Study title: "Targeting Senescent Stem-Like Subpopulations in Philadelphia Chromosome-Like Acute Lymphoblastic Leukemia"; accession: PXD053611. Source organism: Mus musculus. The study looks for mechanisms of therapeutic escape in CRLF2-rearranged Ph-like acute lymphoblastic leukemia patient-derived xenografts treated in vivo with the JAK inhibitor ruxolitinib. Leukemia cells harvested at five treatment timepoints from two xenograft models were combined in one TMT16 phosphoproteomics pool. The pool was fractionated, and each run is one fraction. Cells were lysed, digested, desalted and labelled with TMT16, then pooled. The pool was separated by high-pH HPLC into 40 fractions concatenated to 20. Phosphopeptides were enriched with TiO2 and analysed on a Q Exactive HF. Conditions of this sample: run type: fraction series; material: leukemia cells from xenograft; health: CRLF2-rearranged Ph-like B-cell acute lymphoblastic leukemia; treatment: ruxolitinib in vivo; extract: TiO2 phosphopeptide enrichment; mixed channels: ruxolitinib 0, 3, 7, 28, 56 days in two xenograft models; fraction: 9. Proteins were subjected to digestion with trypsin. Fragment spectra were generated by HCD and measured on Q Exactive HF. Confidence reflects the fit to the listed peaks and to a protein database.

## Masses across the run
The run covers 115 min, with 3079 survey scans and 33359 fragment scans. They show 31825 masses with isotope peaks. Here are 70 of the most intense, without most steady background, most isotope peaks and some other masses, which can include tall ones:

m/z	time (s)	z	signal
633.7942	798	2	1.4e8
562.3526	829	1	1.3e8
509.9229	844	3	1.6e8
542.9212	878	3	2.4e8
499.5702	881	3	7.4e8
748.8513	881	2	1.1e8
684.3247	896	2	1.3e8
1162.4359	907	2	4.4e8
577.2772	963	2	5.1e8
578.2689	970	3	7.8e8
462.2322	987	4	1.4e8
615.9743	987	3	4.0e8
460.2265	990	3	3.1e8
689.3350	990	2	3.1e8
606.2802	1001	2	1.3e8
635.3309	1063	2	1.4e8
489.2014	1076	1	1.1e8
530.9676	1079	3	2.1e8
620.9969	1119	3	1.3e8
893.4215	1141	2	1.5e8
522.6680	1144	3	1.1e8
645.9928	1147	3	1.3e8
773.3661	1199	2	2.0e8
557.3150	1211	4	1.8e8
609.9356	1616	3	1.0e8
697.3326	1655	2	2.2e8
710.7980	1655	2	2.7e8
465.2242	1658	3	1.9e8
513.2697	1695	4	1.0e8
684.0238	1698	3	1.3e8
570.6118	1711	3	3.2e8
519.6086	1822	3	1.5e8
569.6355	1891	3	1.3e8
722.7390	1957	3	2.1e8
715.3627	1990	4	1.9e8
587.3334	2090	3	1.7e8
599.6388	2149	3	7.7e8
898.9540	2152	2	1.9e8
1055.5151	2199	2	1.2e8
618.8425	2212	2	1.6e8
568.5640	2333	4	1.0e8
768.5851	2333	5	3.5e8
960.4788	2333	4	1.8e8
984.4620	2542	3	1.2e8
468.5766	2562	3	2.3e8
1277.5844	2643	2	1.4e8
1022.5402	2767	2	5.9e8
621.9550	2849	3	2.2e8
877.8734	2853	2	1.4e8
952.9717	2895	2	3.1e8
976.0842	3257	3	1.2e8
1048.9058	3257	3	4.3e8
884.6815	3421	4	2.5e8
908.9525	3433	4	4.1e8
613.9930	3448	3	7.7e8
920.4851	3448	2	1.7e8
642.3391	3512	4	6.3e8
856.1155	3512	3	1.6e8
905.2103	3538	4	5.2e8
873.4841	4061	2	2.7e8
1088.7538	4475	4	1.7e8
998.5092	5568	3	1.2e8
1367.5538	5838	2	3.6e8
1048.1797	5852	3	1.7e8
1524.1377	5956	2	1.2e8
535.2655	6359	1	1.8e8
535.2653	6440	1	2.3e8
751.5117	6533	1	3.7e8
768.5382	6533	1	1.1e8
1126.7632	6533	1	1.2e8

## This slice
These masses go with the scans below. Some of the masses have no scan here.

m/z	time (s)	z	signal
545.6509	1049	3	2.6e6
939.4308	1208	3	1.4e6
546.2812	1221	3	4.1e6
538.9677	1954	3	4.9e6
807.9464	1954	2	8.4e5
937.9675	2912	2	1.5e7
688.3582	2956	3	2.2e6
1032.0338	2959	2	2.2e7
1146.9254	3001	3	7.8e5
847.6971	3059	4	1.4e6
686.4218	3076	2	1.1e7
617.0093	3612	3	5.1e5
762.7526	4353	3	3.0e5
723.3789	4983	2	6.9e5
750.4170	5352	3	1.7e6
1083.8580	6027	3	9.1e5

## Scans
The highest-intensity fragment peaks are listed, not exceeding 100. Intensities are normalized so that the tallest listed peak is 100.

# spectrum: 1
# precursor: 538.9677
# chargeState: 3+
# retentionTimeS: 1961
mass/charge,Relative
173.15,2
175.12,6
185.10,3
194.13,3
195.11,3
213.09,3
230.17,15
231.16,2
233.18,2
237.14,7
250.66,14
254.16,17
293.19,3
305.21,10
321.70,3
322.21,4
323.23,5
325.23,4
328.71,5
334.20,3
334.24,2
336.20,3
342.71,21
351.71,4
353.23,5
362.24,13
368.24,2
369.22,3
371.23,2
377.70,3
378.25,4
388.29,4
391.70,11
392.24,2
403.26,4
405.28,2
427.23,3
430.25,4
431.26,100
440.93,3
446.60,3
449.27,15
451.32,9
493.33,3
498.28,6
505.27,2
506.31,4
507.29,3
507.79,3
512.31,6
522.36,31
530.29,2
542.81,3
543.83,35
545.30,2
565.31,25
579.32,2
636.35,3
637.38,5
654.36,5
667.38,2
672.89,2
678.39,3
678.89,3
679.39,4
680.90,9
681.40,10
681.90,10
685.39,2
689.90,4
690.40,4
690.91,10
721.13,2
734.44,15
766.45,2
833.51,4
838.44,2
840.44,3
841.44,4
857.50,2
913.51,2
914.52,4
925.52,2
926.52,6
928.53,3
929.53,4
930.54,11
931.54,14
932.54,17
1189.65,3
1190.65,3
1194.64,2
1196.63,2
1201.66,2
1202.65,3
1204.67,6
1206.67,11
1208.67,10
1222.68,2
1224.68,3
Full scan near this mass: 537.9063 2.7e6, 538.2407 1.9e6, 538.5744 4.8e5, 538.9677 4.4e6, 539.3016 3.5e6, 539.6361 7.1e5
Peak annotations: [(451.32, "y1"), (522.36, "y2"), (637.38, "y3"), (734.44, "y4"), (833.51, "y5"), (543.83, "y7++"), (362.24, "b1"), (391.70, "b4++"), (431.26, "b2-H3PO4"), (342.71, "b4-H3PO4++"), (392.24, "b5-H3PO4++"), (498.28, "b7-H3PO4++"), (334.24, "a1"), (506.31, "precursor-H3PO4+++"), (353.23, "int(PRV)"), (565.31, "int(PRVPD)"), (636.35, "int(PRVPDA)"), (305.21, "tag ion")]
Candidates, best first: {"(+304.21)-GS(+79.97)PRVPDAK(+304.21)": "99%"}

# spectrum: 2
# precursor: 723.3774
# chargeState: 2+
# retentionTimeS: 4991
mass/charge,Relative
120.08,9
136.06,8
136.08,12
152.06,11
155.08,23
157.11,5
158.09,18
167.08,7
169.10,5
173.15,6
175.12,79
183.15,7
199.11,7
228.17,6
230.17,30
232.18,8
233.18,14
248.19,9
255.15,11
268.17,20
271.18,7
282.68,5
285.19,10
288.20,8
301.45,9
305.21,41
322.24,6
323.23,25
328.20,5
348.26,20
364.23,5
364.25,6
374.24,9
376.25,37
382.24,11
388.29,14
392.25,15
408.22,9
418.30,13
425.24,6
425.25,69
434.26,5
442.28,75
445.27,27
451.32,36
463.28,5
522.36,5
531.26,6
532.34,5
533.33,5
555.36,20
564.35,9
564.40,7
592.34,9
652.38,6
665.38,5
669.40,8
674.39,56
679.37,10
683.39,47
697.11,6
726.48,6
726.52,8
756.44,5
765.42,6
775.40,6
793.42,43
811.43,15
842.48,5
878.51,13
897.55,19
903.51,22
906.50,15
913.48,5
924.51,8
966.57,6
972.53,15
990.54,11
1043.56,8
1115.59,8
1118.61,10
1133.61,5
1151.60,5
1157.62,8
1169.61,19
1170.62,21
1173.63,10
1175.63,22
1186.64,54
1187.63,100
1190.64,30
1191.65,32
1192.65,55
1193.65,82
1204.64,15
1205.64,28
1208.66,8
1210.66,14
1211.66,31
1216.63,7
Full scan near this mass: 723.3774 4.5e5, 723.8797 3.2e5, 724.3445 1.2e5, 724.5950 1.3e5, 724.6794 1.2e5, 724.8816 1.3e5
Peak annotations: [(175.12, "y1"), (288.20, "y2"), (442.28, "y4"), (555.36, "y5"), (669.40, "y6"), (756.44, "y7"), (903.51, "y8"), (376.25, "b1"), (157.11, "y1-H2O"), (158.09, "y1-NH3"), (271.18, "y2-NH3"), (328.20, "y3-NH3"), (425.25, "y4-NH3"), (652.38, "y6-NH3"), (972.53, "y9-H3PO4"), (445.27, "b2-H3PO4"), (592.34, "b3-H3PO4"), (679.37, "b4-H3PO4"), (793.42, "b5-H3PO4"), (906.50, "b6-H3PO4"), (348.26, "a1"), (674.39, "precursor-H3PO4++"), (268.17, "int(LPG)"), (120.08, "immonium F"), (305.21, "tag ion")]
Candidates, best first: {"(+304.21)-AS(+79.97)FSNLPGLR": "95%"}

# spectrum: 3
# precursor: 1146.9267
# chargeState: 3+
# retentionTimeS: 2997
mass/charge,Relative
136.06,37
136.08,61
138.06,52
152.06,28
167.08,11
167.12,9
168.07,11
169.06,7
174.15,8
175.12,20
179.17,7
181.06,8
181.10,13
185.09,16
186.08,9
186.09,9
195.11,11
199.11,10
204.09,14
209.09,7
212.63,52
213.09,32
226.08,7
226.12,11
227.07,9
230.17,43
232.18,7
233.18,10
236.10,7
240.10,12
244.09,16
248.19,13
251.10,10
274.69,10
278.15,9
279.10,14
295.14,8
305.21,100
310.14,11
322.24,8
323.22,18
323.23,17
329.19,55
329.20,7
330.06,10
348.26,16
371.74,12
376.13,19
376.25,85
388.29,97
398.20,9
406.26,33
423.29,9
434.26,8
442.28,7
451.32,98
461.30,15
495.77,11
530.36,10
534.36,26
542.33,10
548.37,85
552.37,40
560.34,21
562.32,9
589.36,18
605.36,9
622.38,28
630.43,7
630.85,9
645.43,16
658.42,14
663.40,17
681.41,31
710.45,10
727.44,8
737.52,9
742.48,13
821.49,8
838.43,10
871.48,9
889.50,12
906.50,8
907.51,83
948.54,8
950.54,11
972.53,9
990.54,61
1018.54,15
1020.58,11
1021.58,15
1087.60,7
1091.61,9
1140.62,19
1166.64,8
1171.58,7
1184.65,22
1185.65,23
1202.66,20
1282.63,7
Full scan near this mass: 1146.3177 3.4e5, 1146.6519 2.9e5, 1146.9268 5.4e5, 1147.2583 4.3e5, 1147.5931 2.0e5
Peak annotations: none made
Candidates, best first: no confident match

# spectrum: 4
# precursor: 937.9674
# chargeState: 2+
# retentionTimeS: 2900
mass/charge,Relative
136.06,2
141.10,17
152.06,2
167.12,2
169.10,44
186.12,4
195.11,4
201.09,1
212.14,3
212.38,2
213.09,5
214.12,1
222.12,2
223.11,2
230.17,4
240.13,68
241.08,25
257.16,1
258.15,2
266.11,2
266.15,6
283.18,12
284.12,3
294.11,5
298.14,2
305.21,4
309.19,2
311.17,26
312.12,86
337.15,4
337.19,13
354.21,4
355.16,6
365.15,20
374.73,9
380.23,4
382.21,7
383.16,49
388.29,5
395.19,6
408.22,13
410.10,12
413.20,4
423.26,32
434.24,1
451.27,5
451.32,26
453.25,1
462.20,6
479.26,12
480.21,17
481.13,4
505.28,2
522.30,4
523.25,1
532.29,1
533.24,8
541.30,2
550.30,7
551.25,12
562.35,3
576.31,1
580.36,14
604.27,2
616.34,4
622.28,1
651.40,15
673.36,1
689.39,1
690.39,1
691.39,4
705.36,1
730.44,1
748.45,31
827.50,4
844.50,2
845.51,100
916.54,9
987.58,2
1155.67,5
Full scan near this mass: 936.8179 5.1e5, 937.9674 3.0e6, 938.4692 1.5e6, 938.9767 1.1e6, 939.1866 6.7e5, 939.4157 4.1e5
Peak annotations: [(451.32, "y1"), (580.36, "y2"), (651.40, "y3"), (748.45, "y4"), (845.51, "y5"), (916.54, "y6"), (987.58, "y7"), (1155.67, "y9"), (410.10, "b3"), (481.13, "b4"), (562.35, "y2-H2O"), (730.44, "y4-H2O"), (827.50, "y5-H2O"), (689.39, "y12-NH3++"), (241.08, "b2-H3PO4"), (312.12, "b3-H3PO4"), (383.16, "b4-H3PO4"), (480.21, "b5-H3PO4"), (551.25, "b6-H3PO4"), (622.28, "b7-H3PO4"), (141.10, "int(AP-CO)"), (167.12, "int(PP-CO)"), (169.10, "int(AP)"), (195.11, "int(PP)"), (201.09, "int(EA)"), (214.12, "int(AAA)"), (240.13, "int(AAP)"), (266.15, "int(APP)"), (298.14, "int(PAE)"), (311.17, "int(AAPA)"), (337.19, "int(PAAP)"), (395.19, "int(PPAE)"), (408.22, "int(PAAPA)"), (479.26, "int(PAAPAA)"), (505.28, "int(PAAAPP)"), (305.21, "tag ion")]
Candidates, best first: {"(+42.01)-S(+79.97)EAAPAAPAAAPPAEK(+304.21)": "99%"}

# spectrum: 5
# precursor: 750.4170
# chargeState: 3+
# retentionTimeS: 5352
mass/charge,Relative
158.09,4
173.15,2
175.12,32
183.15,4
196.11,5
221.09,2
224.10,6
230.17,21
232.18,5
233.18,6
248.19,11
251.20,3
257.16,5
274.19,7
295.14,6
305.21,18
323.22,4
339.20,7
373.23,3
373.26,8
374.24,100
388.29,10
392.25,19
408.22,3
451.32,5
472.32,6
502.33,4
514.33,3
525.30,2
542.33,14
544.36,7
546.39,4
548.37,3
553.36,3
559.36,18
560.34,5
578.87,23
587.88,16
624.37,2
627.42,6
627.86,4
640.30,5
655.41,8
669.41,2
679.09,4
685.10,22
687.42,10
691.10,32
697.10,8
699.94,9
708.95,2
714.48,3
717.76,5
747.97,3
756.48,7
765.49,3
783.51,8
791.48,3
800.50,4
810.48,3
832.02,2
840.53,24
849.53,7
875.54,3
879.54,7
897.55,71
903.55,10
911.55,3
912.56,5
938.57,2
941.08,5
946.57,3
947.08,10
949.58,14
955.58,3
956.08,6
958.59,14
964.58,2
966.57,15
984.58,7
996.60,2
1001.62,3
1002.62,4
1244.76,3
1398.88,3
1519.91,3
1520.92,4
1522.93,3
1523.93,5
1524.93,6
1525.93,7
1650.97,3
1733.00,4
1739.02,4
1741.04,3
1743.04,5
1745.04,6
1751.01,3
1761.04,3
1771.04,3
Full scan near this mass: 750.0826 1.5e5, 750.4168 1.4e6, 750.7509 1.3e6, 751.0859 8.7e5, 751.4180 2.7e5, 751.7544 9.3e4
Peak annotations: [(175.12, "y1"), (274.19, "y2"), (373.26, "y3"), (472.32, "y4"), (559.36, "y5"), (687.42, "y6"), (800.50, "y7"), (897.55, "y8"), (640.30, "b3"), (158.09, "y1-NH3"), (257.16, "y2-NH3"), (669.41, "y6-H2O"), (879.54, "y8-H2O"), (966.57, "y9-H3PO4"), (1398.88, "y10-H3PO4"), (699.94, "y10-H3PO4++"), (756.48, "y11-H3PO4++"), (840.53, "y13-H3PO4++"), (542.33, "b3-H3PO4"), (655.41, "b4-H3PO4"), (544.36, "b5-H3PO4++"), (627.86, "b6-H3PO4++"), (717.76, "precursor-H3PO4+++"), (339.20, "int(PLQ)"), (525.30, "int(PLQSV)"), (624.37, "int(PLQSVV)"), (714.48, "int(PALK(+304.21))"), (305.21, "tag ion")]
Candidates, best first: {"(+304.21)-S(+79.97)PALK(+304.21)S(+79.97)PLQSVVVR": "99%"}

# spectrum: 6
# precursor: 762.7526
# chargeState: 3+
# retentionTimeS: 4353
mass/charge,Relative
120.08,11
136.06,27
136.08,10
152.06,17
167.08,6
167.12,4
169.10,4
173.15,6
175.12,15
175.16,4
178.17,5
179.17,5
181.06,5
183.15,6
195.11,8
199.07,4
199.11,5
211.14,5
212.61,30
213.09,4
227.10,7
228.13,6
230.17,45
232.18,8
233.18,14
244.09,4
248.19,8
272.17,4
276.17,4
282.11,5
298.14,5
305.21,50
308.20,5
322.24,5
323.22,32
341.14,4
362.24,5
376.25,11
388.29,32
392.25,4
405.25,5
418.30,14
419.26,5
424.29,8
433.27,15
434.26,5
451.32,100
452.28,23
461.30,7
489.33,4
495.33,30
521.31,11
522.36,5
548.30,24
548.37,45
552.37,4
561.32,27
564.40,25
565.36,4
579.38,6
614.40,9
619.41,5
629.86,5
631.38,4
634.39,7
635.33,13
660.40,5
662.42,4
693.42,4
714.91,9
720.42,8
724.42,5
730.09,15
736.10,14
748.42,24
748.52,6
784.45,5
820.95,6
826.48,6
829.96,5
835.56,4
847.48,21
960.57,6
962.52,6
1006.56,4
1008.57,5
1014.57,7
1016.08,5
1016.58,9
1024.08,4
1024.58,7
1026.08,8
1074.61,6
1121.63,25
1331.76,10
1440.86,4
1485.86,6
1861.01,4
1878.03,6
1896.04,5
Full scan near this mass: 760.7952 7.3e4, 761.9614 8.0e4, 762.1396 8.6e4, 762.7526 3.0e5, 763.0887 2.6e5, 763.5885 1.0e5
Peak annotations: [(451.32, "y1"), (548.37, "y2"), (662.42, "y3"), (433.27, "b1"), (548.30, "b2"), (635.33, "b3"), (748.42, "b4"), (847.48, "b5"), (960.57, "b6"), (1074.61, "b7"), (1440.86, "y10-H3PO4"), (720.42, "b10-H2O++"), (820.95, "b12-H3PO4++"), (730.09, "precursor-H3PO4+++"), (305.21, "tag ion")]
Candidates, best first: {"(+304.21)-QDSLVINLNRS(+79.97)NPK(+304.21)": "99%"}

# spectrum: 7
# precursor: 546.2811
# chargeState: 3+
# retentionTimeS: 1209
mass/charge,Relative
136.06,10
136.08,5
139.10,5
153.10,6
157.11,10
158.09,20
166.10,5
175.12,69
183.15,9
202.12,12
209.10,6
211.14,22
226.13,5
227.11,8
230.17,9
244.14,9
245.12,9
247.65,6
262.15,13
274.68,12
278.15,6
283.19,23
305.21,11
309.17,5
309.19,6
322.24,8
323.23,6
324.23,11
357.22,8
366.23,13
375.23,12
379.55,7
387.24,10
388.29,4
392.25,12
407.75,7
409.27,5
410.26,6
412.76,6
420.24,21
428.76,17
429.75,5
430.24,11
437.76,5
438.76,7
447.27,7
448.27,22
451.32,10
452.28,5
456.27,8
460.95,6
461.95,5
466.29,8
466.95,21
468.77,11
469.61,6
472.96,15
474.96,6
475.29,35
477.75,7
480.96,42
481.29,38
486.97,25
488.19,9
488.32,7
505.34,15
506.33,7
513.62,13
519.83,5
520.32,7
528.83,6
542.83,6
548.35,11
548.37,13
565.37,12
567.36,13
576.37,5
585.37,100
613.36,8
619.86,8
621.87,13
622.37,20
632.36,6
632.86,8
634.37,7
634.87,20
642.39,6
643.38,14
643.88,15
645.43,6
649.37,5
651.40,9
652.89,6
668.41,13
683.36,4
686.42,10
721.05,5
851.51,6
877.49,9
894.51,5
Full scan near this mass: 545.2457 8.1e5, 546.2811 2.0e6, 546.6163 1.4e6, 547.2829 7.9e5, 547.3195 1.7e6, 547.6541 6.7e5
Peak annotations: [(175.12, "y1"), (262.15, "y2"), (375.23, "y3"), (488.32, "y4"), (585.37, "y5"), (392.25, "b1"), (548.35, "b2"), (274.68, "b2++"), (157.11, "y1-H2O"), (158.09, "y1-NH3"), (244.14, "y2-H2O"), (245.12, "y2-NH3"), (357.22, "y3-H2O"), (567.36, "y5-H2O"), (668.41, "y6-H3PO4"), (412.76, "y7-H3PO4++"), (309.19, "b3-H3PO4++"), (387.24, "b4-H3PO4++"), (477.75, "b5-H3PO4++"), (513.62, "precursor-H3PO4+++"), (324.23, "int(PLI)"), (305.21, "tag ion")]
Candidates, best first: {"(+304.21)-SRS(+79.97)RT(+79.97)PLISR": "98%"}

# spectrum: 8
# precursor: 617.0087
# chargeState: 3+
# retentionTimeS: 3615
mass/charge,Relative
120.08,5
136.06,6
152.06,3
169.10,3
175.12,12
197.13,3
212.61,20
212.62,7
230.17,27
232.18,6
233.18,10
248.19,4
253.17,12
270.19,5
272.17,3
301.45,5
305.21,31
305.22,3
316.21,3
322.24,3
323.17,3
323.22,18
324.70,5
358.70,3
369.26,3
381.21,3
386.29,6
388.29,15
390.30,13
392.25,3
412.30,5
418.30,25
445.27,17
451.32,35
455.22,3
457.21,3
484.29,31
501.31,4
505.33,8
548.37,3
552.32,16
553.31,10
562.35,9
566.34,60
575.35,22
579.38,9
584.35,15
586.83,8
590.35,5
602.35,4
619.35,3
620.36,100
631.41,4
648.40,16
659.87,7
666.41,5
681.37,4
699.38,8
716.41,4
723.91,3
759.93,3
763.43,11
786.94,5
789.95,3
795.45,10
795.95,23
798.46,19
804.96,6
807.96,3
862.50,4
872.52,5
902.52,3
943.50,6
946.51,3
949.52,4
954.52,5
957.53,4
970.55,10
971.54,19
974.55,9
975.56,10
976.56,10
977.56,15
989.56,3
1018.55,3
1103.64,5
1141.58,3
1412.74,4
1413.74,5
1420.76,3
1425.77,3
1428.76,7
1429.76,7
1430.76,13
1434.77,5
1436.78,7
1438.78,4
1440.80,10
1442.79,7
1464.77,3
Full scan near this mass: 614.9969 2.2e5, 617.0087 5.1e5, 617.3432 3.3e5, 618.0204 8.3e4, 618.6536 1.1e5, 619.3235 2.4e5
Peak annotations: [(451.32, "y1"), (579.38, "y2"), (418.30, "b1"), (505.33, "b2"), (620.36, "b3"), (445.27, "b5++"), (1103.64, "b7"), (552.32, "b7++"), (562.35, "y2-NH3"), (648.40, "y3-H3PO4"), (324.70, "y3-H3PO4++"), (763.43, "y4-H3PO4"), (862.50, "y5-H3PO4"), (566.34, "y7-H3PO4++"), (602.35, "b3-H2O"), (872.52, "b5-NH3"), (586.83, "b8-H3PO4++"), (390.30, "a1"), (584.35, "precursor-H3PO4+++"), (369.26, "int(LRV)"), (484.29, "int(DLRV)"), (305.21, "tag ion")]
Candidates, best first: {"(+304.21)-ISDLRVDS(+79.97)QK(+304.21)": "99%"}

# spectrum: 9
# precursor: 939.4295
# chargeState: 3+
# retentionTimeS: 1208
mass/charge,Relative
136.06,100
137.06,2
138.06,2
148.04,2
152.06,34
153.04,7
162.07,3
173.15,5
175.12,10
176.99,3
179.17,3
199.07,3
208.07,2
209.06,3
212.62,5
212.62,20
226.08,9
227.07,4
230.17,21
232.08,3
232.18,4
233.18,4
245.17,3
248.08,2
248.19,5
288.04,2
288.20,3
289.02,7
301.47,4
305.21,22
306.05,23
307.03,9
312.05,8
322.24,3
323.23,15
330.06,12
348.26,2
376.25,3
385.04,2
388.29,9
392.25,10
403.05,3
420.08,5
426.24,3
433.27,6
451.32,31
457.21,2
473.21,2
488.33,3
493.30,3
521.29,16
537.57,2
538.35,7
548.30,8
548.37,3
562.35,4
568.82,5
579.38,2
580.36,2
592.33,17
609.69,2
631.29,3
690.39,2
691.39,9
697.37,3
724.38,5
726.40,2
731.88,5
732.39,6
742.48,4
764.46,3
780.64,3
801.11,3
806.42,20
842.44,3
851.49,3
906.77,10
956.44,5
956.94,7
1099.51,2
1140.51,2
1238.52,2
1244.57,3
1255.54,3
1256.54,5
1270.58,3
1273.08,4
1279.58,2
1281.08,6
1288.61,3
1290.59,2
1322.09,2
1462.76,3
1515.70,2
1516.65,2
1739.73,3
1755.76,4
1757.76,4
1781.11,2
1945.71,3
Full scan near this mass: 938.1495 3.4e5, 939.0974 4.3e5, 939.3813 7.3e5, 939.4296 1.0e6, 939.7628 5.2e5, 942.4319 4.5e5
Peak annotations: [(451.32, "y1"), (579.38, "y2"), (764.46, "y4"), (851.49, "y5"), (568.82, "y7++"), (697.37, "y9++"), (392.25, "b1"), (521.29, "b2"), (592.33, "b3"), (691.39, "b4"), (806.42, "b5"), (562.35, "y2-NH3"), (1462.76, "y10-H3PO4"), (731.88, "y10-H3PO4++"), (956.94, "y14-H3PO4++"), (1099.51, "y17-H3PO4++"), (1238.52, "b9-H2O"), (493.30, "a2"), (906.77, "precursor-H3PO4+++"), (305.21, "tag ion"), (732.39, "y10-H3PO4++ M+1")]
Candidates, best first: {"[+304.2071]-SEAVDSC[+58.0055]SDS[+79.9663]QERESGQQK[+304.2071]": "85%"}

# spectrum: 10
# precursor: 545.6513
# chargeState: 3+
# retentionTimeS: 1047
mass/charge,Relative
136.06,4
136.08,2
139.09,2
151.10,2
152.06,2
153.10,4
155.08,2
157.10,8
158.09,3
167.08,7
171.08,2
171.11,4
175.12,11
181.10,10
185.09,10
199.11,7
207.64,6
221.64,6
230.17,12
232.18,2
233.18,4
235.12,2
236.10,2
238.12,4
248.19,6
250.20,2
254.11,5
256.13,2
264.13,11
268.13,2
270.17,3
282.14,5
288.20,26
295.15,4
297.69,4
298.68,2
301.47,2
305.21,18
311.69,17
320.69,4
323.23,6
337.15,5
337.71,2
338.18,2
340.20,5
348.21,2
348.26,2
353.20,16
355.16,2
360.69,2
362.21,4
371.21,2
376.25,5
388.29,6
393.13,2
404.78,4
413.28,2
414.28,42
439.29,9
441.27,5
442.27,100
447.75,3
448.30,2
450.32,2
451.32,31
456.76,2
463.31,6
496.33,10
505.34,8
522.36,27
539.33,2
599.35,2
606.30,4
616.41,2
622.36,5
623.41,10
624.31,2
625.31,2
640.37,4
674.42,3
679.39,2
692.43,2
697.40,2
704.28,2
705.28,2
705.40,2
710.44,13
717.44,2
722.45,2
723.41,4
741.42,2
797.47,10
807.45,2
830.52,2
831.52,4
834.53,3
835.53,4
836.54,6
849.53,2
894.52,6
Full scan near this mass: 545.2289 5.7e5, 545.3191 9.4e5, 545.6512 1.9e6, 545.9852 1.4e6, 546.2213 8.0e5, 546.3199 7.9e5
Peak annotations: [(451.32, "y1"), (522.36, "y2"), (623.41, "y3"), (710.44, "y4"), (797.47, "y5"), (894.52, "y6"), (442.27, "b1"), (221.64, "b1++"), (539.33, "b2"), (270.17, "b2++"), (640.37, "b3"), (320.69, "b3++"), (741.42, "b4"), (371.21, "b4++"), (692.43, "y4-H2O"), (622.36, "b3-H2O"), (311.69, "b3-H2O++"), (723.41, "b4-H2O"), (362.21, "b4-H2O++"), (414.28, "a1"), (157.10, "int(PS-CO)"), (167.08, "int(PS-H2O)"), (171.11, "int(PT-CO)"), (181.10, "int(PT-H2O)"), (185.09, "int(PS)"), (199.11, "int(PT)"), (305.21, "tag ion")]
Candidates, best first: {"(+304.21)-HPTTPSSTAK(+304.21)": "99%"}

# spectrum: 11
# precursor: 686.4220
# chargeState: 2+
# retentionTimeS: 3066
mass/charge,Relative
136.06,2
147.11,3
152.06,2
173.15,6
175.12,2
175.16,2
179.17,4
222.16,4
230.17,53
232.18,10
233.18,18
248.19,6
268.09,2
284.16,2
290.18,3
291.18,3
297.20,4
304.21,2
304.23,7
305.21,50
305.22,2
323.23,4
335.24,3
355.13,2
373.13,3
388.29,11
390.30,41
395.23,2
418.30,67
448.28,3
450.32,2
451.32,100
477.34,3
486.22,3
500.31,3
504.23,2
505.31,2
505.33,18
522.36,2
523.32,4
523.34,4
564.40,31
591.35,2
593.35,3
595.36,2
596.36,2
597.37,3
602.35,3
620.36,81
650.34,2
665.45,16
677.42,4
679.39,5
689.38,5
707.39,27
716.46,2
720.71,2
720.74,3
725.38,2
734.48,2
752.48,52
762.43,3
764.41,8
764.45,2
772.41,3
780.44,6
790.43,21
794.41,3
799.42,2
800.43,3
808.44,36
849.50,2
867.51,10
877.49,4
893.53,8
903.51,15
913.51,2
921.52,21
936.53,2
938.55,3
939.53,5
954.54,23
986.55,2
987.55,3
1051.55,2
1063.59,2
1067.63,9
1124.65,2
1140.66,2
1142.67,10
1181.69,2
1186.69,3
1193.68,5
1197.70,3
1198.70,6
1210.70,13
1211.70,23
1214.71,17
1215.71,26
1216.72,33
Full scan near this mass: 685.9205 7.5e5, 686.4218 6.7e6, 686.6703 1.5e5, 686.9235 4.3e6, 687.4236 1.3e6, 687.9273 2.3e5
Peak annotations: [(451.32, "y1"), (564.40, "y2"), (665.45, "y3"), (752.48, "y4"), (867.51, "y5"), (954.54, "y6"), (418.30, "b1"), (505.33, "b2"), (620.36, "b3"), (707.39, "b4"), (808.44, "b5"), (921.52, "b6"), (734.48, "y4-H2O"), (849.50, "y5-H2O"), (936.53, "y6-H2O"), (602.35, "b3-H2O"), (689.38, "b4-H2O"), (790.43, "b5-H2O"), (903.51, "b6-H2O"), (390.30, "a1"), (477.34, "a2"), (679.39, "a4"), (780.44, "a5"), (893.53, "a6"), (677.42, "precursor-H2O++"), (305.21, "tag ion")]
Candidates, best first: {"(+304.21)-LSDSTLK(+304.21)": "99%"}

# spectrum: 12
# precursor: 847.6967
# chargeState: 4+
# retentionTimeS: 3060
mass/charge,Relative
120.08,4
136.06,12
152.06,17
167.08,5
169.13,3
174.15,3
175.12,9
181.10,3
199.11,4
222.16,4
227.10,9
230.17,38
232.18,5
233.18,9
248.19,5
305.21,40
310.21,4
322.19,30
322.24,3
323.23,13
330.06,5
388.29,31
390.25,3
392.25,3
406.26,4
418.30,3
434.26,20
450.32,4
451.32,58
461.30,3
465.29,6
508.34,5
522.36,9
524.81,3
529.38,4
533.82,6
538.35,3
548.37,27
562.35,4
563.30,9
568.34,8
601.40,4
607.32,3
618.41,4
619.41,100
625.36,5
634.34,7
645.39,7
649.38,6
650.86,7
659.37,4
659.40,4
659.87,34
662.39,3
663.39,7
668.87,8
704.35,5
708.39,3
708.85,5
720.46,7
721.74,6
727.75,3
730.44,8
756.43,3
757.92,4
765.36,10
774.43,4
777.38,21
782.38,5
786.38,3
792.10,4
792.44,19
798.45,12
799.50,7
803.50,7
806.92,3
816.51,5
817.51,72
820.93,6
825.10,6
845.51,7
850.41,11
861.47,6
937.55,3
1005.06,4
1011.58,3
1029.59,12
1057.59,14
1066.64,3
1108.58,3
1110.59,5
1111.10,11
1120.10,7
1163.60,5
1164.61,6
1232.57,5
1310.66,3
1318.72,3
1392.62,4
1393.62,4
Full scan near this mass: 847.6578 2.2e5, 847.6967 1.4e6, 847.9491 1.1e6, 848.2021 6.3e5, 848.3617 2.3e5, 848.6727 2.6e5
Peak annotations: [(451.32, "y1"), (522.36, "y2"), (619.41, "y3"), (310.21, "y3++"), (720.46, "y4"), (817.51, "y5"), (1029.59, "y7"), (937.55, "y12++"), (434.26, "b1"), (563.30, "b2"), (634.34, "b3"), (1066.64, "b4"), (533.82, "b4++"), (601.40, "y3-H2O"), (799.50, "y5-H2O"), (1011.58, "y7-H2O"), (568.34, "b5-H3PO4++"), (708.85, "b7-H3PO4++"), (806.92, "b9-H3PO4++"), (406.26, "a1"), (645.39, "int(K(+304.21)PD)"), (649.38, "int(SEK(+304.21))"), (659.40, "int(EK(+304.21)P)"), (774.43, "int(EK(+304.21)PD)"), (845.51, "int(PVSEK(+304.21))"), (305.21, "tag ion")]
Candidates, best first: {"(+304.21)-EEAK(+304.21)S(+79.97)NS(+79.97)PVSEK(+304.21)PDPTPAK(+304.21)": "98%"}

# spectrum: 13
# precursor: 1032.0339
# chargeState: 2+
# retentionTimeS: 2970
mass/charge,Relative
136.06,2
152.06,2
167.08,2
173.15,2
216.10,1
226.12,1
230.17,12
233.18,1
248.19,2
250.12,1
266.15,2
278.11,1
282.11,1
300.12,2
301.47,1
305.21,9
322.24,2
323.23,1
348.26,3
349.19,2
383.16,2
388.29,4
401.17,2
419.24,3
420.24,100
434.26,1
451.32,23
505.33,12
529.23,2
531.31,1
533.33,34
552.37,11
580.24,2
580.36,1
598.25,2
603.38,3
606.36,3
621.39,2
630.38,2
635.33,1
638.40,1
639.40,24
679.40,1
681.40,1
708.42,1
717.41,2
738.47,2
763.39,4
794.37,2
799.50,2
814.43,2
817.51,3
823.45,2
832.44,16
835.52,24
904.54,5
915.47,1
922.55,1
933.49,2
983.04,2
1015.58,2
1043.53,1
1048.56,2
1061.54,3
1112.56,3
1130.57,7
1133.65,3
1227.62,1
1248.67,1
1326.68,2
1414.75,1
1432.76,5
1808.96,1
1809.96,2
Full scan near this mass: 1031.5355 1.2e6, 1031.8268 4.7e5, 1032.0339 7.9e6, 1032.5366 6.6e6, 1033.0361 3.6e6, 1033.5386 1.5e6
Peak annotations: [(451.32, "y1"), (552.37, "y2"), (639.40, "y3"), (738.47, "y4"), (835.52, "y5"), (420.24, "b1"), (533.33, "b2"), (630.38, "b3"), (717.41, "b4"), (832.44, "b5"), (933.49, "b6"), (1061.54, "b7"), (621.39, "y3-H2O"), (817.51, "y5-H2O"), (904.54, "y6-H3PO4"), (1133.65, "y8-H3PO4"), (1248.67, "y9-H3PO4"), (1432.76, "y11-H3PO4"), (814.43, "b5-H2O"), (915.47, "b6-H2O"), (1043.53, "b7-H2O"), (1227.62, "b9-H3PO4"), (1326.68, "b10-H3PO4"), (505.33, "a2"), (983.04, "precursor-H3PO4++"), (282.11, "int(PSD-H2O)"), (300.12, "int(PSD)"), (401.17, "int(PSDT)"), (529.23, "int(PSDTQ)"), (305.21, "tag ion")]
Candidates, best first: {"(+304.21)-DIPSDTQS(+79.97)PVSTK(+304.21)": "98%"}

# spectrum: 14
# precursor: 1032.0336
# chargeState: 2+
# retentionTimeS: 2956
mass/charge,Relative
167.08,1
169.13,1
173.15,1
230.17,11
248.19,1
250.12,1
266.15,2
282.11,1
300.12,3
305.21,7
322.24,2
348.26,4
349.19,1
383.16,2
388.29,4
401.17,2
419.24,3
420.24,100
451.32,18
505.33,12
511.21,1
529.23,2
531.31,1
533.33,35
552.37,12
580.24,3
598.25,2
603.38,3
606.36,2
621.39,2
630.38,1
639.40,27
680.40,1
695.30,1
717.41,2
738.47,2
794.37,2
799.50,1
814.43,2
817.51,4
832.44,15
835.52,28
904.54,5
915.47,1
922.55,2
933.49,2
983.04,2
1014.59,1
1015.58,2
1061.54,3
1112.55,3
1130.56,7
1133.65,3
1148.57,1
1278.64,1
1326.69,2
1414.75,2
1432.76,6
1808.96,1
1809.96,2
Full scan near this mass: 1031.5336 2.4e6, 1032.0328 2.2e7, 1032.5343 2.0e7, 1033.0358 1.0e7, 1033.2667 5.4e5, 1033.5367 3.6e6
Same precursor as scan 13 and at about the same time. Shared peaks include that scan's b5, b6, b7, y1, y2, y3, y4 and y5.
Peak annotations: [(451.32, "y1"), (552.37, "y2"), (639.40, "y3"), (738.47, "y4"), (835.52, "y5"), (420.24, "b1"), (533.33, "b2"), (630.38, "b3"), (717.41, "b4"), (832.44, "b5"), (933.49, "b6"), (1061.54, "b7"), (621.39, "y3-H2O"), (817.51, "y5-H2O"), (904.54, "y6-H3PO4"), (1133.65, "y8-H3PO4"), (1432.76, "y11-H3PO4"), (814.43, "b5-H2O"), (915.47, "b6-H2O"), (1326.69, "b10-H3PO4"), (505.33, "a2"), (983.04, "precursor-H3PO4++"), (282.11, "int(PSD-H2O)"), (300.12, "int(PSD)"), (401.17, "int(PSDT)"), (529.23, "int(PSDTQ)"), (305.21, "tag ion")]
Candidates, best first: {"(+304.21)-DIPSDTQS(+79.97)PVSTK(+304.21)": "95%"}

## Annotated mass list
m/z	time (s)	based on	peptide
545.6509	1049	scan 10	(+304.21)-HPTTPSSTAK(+304.21)
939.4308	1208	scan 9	[+304.2071]-SEAVDSC[+58.0055]SDS[+79.9663]QERESGQQK[+304.2071]
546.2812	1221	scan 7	(+304.21)-SRS(+79.97)RT(+79.97)PLISR
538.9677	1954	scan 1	(+304.21)-GS(+79.97)PRVPDAK(+304.21)
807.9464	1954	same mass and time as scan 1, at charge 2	(+304.21)-GS(+79.97)PRVPDAK(+304.21)
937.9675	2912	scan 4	(+42.01)-S(+79.97)EAAPAAPAAAPPAEK(+304.21)
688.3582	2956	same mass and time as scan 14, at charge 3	(+304.21)-DIPSDTQS(+79.97)PVSTK(+304.21)
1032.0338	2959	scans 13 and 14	(+304.21)-DIPSDTQS(+79.97)PVSTK(+304.21)
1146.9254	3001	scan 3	unknown
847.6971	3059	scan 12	(+304.21)-EEAK(+304.21)S(+79.97)NS(+79.97)PVSEK(+304.21)PDPTPAK(+304.21)
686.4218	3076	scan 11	(+304.21)-LSDSTLK(+304.21)
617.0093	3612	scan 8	(+304.21)-ISDLRVDS(+79.97)QK(+304.21)
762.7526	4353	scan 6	(+304.21)-QDSLVINLNRS(+79.97)NPK(+304.21)
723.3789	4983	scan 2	(+304.21)-AS(+79.97)FSNLPGLR
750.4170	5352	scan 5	(+304.21)-S(+79.97)PALK(+304.21)S(+79.97)PLQSVVVR
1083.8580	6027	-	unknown